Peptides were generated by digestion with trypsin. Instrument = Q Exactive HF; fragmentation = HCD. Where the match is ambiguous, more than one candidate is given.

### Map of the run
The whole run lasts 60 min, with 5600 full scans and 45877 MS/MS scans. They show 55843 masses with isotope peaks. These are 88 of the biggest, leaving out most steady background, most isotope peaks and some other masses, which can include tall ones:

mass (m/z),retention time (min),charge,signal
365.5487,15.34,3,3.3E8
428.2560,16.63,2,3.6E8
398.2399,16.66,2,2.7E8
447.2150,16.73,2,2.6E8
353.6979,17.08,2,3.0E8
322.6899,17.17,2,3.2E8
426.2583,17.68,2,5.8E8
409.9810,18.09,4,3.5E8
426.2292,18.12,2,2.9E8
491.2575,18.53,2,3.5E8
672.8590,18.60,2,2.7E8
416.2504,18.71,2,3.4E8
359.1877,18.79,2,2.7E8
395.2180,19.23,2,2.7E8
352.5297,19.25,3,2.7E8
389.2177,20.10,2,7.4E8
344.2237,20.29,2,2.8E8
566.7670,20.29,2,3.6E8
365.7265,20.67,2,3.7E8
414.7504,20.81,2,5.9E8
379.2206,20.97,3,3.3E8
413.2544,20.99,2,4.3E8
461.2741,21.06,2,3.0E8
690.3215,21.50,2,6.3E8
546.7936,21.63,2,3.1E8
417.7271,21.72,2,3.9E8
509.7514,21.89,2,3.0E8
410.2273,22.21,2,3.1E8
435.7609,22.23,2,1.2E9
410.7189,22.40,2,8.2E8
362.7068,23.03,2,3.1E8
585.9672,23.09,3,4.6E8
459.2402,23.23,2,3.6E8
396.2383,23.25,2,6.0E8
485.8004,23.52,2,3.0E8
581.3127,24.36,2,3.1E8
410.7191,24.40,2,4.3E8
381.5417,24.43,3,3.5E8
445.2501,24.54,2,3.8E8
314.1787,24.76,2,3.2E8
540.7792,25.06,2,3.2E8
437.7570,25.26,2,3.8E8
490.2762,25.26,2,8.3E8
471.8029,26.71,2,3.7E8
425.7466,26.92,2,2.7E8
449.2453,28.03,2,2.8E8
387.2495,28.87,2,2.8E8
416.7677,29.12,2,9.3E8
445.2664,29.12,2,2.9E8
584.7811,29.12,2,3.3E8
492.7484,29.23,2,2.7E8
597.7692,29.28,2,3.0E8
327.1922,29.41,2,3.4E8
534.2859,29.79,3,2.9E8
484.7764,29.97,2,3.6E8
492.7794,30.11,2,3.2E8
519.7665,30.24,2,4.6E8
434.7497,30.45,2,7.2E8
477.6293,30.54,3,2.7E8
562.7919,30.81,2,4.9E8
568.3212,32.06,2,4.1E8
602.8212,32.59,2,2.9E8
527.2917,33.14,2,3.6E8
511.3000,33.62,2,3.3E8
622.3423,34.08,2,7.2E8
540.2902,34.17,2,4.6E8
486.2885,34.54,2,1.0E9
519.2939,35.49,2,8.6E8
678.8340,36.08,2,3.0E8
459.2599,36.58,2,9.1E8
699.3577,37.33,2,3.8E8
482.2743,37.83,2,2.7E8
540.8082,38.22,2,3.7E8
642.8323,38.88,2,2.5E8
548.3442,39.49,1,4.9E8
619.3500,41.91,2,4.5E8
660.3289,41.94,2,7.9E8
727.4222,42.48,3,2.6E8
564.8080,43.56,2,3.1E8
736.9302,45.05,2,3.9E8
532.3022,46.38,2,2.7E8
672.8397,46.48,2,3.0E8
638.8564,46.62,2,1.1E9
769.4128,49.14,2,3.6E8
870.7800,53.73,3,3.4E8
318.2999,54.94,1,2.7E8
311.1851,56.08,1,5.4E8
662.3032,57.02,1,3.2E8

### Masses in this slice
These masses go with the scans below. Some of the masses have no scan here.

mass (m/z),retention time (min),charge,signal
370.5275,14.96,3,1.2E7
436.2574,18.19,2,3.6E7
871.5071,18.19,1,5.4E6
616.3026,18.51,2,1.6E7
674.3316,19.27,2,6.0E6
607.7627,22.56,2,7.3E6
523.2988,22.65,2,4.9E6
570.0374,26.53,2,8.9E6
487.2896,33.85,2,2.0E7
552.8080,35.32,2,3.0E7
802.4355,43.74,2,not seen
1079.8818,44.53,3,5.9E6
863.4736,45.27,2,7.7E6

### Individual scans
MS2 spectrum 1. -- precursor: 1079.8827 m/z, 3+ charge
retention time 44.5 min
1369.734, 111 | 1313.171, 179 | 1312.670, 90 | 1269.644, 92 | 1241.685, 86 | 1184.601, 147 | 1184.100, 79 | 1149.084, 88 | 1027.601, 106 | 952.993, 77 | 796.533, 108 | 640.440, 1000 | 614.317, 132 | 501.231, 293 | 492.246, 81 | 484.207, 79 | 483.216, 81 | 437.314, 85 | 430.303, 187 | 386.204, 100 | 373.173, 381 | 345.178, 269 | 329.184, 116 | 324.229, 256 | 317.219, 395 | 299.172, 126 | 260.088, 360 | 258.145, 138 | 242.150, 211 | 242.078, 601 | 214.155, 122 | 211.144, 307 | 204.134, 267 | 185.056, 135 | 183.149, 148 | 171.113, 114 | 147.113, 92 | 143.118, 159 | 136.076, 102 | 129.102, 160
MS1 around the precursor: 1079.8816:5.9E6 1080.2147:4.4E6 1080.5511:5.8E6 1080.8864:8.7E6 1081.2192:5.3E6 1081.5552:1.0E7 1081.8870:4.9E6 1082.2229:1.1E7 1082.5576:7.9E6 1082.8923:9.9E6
Proposed sequence: DSGLQISGIAYLDGEYGEKDVC[Carbamidomethyl]AGVPLILGK
Estimated probability: 0.90
Peak assignments: 129.102 y1-H2O; 136.076 imm(Y); 143.118 GL-CO internal; 147.113 y1; 171.113 GL internal; 183.149 PL-CO internal; 185.056 b2-H2O; 204.134 y2; 211.144 PL internal; 214.155 LQ-CO internal; 242.078 b3-H2O; 242.150 LQ internal; 258.145 EK internal; 260.088 b3; 299.172 GLQ internal; 317.219 y3; 324.229 PLI internal; 329.184 QIS internal; 345.178 a4; 373.173 b4; 386.204 SGLQ internal; 430.303 y4; 437.314 PLIL internal; 483.216 b5-H2O; 484.207 b5-NH3; 501.231 b5; 614.317 b6; 640.440 y6; 796.533 y8; 952.993 y18²⁺; 1027.601 y10; 1184.100 y22²⁺; 1184.601 y22²⁺+i; 1241.685 y12; 1312.670 y25²⁺; 1313.171 y25²⁺+i

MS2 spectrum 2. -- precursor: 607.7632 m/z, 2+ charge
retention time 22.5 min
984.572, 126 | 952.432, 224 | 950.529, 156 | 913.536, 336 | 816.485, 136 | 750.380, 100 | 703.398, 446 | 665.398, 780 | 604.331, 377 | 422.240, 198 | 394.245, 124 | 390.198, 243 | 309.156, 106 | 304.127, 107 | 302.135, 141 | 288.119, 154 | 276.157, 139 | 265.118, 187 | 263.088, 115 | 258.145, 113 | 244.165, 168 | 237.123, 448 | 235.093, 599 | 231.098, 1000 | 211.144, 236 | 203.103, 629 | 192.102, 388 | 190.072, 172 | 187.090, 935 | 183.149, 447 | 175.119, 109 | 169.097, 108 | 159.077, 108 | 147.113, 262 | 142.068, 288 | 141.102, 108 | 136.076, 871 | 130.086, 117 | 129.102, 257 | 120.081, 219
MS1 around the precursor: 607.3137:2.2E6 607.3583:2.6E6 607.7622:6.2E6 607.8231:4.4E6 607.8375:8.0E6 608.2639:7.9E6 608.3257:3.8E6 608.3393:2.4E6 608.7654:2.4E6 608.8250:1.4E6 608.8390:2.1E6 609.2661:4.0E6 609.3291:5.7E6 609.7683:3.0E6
Proposed sequence: MMSDFNVNEK
Estimated probability: 0.99
Peak assignments: 120.081 imm(F); 129.102 y1-H2O; 130.086 y1-NH3; 147.113 y1; 235.093 a2; 258.145 y2-H2O; 263.088 b2; 276.157 y2; 390.198 y3; 750.380 y6; 952.432 y8
Another precursor seems to contribute: TEAPIVGTGIEK (2+), giving 231.098 b2; 302.135 b3; 604.331 y6; 703.398 y7; 816.485 y8; 913.536 y9; 984.572 y10

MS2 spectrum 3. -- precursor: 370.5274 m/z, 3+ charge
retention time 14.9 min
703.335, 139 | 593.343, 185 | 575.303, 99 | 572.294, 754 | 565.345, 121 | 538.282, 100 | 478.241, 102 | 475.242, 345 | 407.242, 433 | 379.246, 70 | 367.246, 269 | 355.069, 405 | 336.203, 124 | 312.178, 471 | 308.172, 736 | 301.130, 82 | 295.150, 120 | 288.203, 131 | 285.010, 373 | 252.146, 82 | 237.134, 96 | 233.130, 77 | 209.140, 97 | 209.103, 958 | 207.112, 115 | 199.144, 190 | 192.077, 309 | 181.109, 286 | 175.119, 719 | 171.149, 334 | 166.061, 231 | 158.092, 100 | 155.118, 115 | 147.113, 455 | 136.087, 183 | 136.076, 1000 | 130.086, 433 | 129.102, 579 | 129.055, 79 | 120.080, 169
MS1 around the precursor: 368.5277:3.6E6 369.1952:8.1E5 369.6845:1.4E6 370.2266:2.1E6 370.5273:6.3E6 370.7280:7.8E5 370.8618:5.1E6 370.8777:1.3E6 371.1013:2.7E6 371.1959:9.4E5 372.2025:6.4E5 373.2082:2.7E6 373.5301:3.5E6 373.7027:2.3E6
Proposed sequence: AHVVMPYHR
Estimated probability: 0.99
Peak assignments: 136.076 imm(Y); 158.092 y1-NH3; 171.149 VV-CO internal; 175.119 y1; 181.109 a2; 199.144 VV internal; 209.103 b2; 209.140 HV-CO internal; 237.134 HV internal; 295.150 y2-NH3; 301.130 YH internal; 308.172 b3; 312.178 y2; 336.203 HVV internal; 379.246 a4; 407.242 b4; 475.242 y3; 538.282 b5; 572.294 y4; 703.335 y5

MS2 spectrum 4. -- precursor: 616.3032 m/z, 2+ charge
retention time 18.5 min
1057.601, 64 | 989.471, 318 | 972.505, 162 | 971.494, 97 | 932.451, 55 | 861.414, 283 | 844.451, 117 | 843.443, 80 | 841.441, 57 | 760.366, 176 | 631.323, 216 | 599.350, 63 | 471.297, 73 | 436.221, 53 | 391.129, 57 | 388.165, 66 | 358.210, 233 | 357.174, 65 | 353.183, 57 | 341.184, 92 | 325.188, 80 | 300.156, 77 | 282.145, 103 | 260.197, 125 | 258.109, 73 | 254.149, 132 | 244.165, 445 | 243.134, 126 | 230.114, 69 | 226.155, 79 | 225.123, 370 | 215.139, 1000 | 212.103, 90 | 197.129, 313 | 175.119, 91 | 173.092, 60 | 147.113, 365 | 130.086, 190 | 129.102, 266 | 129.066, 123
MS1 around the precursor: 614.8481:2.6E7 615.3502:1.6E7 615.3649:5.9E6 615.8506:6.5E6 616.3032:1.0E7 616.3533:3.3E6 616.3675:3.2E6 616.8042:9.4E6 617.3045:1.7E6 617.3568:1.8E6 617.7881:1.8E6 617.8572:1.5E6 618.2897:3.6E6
Proposed sequence: ELGATEC[Carbamidomethyl]INPK
Estimated probability: 0.99
Peak assignments: 129.066 GA internal; 129.102 y1-H2O; 130.086 y1-NH3; 147.113 y1; 173.092 AT internal; 212.103 NP internal; 215.139 a2; 225.123 b2-H2O; 226.155 y2-H2O; 230.114 GAT internal; 243.134 b2; 244.165 y2; 282.145 b3-H2O; 300.156 b3; 325.188 INP internal; 341.184 y3-NH3; 353.183 b4-H2O; 358.210 y3; 388.165 C[Carbamidomethyl]IN internal; 391.129 TEC[Carbamidomethyl] internal; 471.297 y4; 631.323 y5; 760.366 y6; 861.414 y7; 932.451 y8; 989.471 y9

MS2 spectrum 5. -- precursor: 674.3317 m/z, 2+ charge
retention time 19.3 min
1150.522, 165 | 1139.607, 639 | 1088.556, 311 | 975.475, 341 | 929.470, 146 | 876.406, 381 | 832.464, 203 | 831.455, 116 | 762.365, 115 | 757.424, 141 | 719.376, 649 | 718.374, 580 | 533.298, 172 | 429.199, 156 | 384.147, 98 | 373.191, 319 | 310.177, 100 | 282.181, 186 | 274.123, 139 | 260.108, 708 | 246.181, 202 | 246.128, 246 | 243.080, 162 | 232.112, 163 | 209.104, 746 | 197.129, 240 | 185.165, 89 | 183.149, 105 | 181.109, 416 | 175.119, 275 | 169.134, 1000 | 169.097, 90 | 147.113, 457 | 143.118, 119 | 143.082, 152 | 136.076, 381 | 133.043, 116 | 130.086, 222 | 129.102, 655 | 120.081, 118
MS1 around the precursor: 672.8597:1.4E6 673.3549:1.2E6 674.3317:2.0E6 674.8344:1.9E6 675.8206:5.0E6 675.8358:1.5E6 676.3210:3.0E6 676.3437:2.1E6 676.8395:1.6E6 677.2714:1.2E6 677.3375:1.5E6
Proposed sequence: VC[Carbamidomethyl]LVNNDTGEVK
Estimated probability: 0.99
Peak assignments: 129.102 y1-H2O; 130.086 y1-NH3; 133.043 imm(C(cam)); 147.113 y1; 232.112 a2; 246.181 y2; 260.108 b2; 373.191 b3; 533.298 y5; 762.365 y7; 876.406 y8; 975.475 y9; 1088.556 y10

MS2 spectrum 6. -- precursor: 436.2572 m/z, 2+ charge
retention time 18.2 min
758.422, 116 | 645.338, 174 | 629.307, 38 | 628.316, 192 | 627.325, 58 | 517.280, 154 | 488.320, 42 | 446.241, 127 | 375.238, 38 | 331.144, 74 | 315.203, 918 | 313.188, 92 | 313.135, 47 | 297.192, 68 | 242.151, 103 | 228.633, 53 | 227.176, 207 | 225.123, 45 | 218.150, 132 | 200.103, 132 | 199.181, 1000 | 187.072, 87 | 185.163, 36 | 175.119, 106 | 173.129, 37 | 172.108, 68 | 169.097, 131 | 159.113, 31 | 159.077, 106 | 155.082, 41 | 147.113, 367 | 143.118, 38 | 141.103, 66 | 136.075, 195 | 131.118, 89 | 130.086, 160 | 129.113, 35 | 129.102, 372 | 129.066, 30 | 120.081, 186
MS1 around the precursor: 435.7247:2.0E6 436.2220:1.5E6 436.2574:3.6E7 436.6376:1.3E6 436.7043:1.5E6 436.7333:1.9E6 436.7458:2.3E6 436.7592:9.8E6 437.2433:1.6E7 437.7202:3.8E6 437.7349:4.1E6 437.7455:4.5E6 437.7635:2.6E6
Proposed sequence: ILQAMPAK
Estimated probability: 0.99
Peak assignments: 129.102 y1-H2O; 130.086 y1-NH3; 141.103 PA-CO internal; 147.113 y1; 169.097 PA internal; 172.108 QA-CO internal; 199.181 a2; 200.103 QA internal; 218.150 y2; 227.176 b2; 242.151 LQ internal; 297.192 y3-H2O; 313.188 LQA internal; 315.203 y3; 331.144 QAM internal; 446.241 y4; 517.280 y5; 628.316 y6-NH3; 645.338 y6; 758.422 y7

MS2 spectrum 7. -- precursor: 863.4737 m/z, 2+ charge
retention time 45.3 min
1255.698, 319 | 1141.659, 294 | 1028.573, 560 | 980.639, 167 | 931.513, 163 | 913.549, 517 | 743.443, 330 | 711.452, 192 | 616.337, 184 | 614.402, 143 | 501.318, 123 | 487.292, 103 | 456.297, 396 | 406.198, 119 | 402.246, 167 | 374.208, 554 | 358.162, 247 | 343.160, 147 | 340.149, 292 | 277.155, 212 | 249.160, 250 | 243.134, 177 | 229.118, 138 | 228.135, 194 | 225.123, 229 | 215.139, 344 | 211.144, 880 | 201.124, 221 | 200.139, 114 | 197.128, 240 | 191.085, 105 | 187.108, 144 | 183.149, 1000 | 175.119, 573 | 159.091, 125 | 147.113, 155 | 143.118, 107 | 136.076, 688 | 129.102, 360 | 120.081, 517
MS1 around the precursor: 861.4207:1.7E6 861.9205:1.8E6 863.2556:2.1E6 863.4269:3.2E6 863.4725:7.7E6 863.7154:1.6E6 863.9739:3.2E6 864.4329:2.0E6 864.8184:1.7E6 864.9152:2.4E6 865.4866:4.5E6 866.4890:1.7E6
Proposed sequence: ELDLNLDGIEIVNLR
Estimated probability: 0.99
Peak assignments: 175.119 y1; 215.139 a2; 225.123 b2-H2O; 243.134 b2; 340.149 b3-H2O; 343.160 DLN internal; 358.162 b3; 402.246 y3; 501.318 y4; 614.402 y5; 743.443 y6; 913.549 y8; 1028.573 y9; 1141.659 y10; 1255.698 y11

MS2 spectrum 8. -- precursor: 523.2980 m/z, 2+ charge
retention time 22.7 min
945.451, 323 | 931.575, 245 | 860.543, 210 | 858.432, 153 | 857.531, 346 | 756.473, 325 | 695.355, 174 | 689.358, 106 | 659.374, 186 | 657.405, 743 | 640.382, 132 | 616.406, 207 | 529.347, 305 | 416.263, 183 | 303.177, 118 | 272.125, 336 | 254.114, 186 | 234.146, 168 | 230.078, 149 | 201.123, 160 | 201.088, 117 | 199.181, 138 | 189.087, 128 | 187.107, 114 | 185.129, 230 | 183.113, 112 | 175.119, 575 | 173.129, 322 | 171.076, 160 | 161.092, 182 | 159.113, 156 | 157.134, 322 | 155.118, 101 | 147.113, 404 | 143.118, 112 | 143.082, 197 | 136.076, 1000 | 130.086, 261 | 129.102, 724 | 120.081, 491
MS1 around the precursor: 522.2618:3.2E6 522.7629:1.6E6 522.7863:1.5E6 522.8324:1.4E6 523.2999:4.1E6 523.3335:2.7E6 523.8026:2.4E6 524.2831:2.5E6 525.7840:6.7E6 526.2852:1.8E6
Proposed sequence: DNTVVLAVSK
Estimated probability: 0.90
Peak assignments: 129.102 y1-H2O; 130.086 y1-NH3; 147.113 y1; 230.078 b2; 234.146 y2; 616.406 y6

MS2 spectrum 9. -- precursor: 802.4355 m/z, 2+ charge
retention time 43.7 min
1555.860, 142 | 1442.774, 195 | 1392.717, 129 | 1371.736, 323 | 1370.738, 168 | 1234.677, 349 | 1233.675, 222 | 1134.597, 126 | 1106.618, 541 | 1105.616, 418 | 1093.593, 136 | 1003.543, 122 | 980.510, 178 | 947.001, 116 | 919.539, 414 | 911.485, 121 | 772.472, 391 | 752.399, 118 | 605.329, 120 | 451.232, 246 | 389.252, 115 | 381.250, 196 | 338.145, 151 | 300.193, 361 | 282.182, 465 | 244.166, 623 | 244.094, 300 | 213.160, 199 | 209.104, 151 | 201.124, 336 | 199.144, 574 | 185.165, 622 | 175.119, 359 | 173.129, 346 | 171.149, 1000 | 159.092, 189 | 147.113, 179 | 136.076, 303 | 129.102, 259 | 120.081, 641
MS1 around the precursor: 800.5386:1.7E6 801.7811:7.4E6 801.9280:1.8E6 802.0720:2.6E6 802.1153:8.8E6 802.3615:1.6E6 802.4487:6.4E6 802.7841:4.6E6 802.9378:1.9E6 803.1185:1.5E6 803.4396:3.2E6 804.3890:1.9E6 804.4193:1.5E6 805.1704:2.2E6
Proposed sequence: MARWLPRSTDLTR with an M+1 precursor
Estimated probability: 0.25
Peak assignments: 159.092 imm(W); 175.119 y1; 389.252 y3; 605.329 y5; 980.510 b8-H2O

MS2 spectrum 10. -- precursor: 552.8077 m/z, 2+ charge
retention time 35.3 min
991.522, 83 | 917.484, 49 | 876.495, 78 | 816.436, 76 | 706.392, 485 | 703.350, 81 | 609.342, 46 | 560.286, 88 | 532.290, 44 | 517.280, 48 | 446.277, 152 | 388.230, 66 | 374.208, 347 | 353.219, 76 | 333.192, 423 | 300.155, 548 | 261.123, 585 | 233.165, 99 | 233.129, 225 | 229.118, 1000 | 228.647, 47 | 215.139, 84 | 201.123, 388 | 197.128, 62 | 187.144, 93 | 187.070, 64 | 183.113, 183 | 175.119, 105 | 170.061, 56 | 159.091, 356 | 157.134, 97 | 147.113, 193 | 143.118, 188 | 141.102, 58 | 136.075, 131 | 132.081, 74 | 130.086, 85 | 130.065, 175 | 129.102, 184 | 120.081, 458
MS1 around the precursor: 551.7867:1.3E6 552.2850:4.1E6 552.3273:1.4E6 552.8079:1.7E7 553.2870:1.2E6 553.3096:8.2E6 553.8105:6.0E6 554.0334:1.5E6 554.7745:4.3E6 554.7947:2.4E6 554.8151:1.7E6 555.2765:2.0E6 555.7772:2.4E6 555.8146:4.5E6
Proposed sequence: LDAVPYIWK
Estimated probability: 0.99
Peak assignments: 129.102 y1-H2O; 130.086 y1-NH3; 136.075 imm(Y); 147.113 y1; 159.091 imm(W); 187.070 DA internal; 197.128 VP internal; 201.123 a2; 229.118 b2; 233.129 PY-CO internal; 261.123 PY internal; 300.155 b3; 333.192 y2; 374.208 PYI internal; 446.277 y3; 560.286 PYIW internal; 609.342 y4; 706.392 y5; 876.495 y7; 991.522 y8

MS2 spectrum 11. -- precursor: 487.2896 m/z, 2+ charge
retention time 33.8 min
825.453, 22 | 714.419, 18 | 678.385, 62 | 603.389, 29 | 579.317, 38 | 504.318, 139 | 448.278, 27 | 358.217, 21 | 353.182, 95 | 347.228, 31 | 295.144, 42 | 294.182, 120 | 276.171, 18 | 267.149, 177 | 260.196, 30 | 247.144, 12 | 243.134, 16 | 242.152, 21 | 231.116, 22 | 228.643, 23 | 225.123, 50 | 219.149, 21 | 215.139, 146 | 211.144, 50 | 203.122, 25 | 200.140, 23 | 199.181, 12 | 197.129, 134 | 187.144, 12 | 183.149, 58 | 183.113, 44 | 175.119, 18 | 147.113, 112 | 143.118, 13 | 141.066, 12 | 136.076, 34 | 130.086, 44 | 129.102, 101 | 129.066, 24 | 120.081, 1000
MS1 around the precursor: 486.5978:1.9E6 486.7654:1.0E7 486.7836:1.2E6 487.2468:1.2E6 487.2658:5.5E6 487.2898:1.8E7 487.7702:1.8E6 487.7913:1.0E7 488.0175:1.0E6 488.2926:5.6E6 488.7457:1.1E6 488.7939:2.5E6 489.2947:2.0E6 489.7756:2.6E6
Proposed sequence: ELQVPIFK
Estimated probability: 0.99
Peak assignments: 120.081 imm(F); 129.102 y1-H2O; 130.086 y1-NH3; 147.113 y1; 183.149 PI-CO internal; 197.129 VP internal; 211.144 PI internal; 215.139 a2; 225.123 b2-H2O; 242.152 LQ internal; 243.134 b2; 276.171 y2-H2O; 294.182 y2; 353.182 b3-H2O; 504.318 y4; 603.389 y5; 714.419 y6-NH3
Another precursor seems to contribute: FFVMTSLK (2+), giving 260.196 y2; 295.144 b2; 347.228 y3; 448.278 y4; 579.317 y5; 678.385 y6; 825.453 y7

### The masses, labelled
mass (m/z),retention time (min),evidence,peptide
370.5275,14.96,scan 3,AHVVMPYHR
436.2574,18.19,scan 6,ILQAMPAK
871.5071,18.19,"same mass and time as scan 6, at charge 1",ILQAMPAK
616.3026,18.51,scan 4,ELGATEC[Carbamidomethyl]INPK
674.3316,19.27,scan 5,VC[Carbamidomethyl]LVNNDTGEVK
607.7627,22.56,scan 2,MMSDFNVNEK
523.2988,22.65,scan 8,DNTVVLAVSK
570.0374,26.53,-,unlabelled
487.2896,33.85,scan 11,ELQVPIFK
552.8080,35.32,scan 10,LDAVPYIWK
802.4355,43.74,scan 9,MARWLPRSTDLTR with an M+1 precursor (only a guess)
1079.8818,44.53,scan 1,DSGLQISGIAYLDGEYGEKDVC[Carbamidomethyl]AGVPLILGK
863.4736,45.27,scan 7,ELDLNLDGIEIVNLR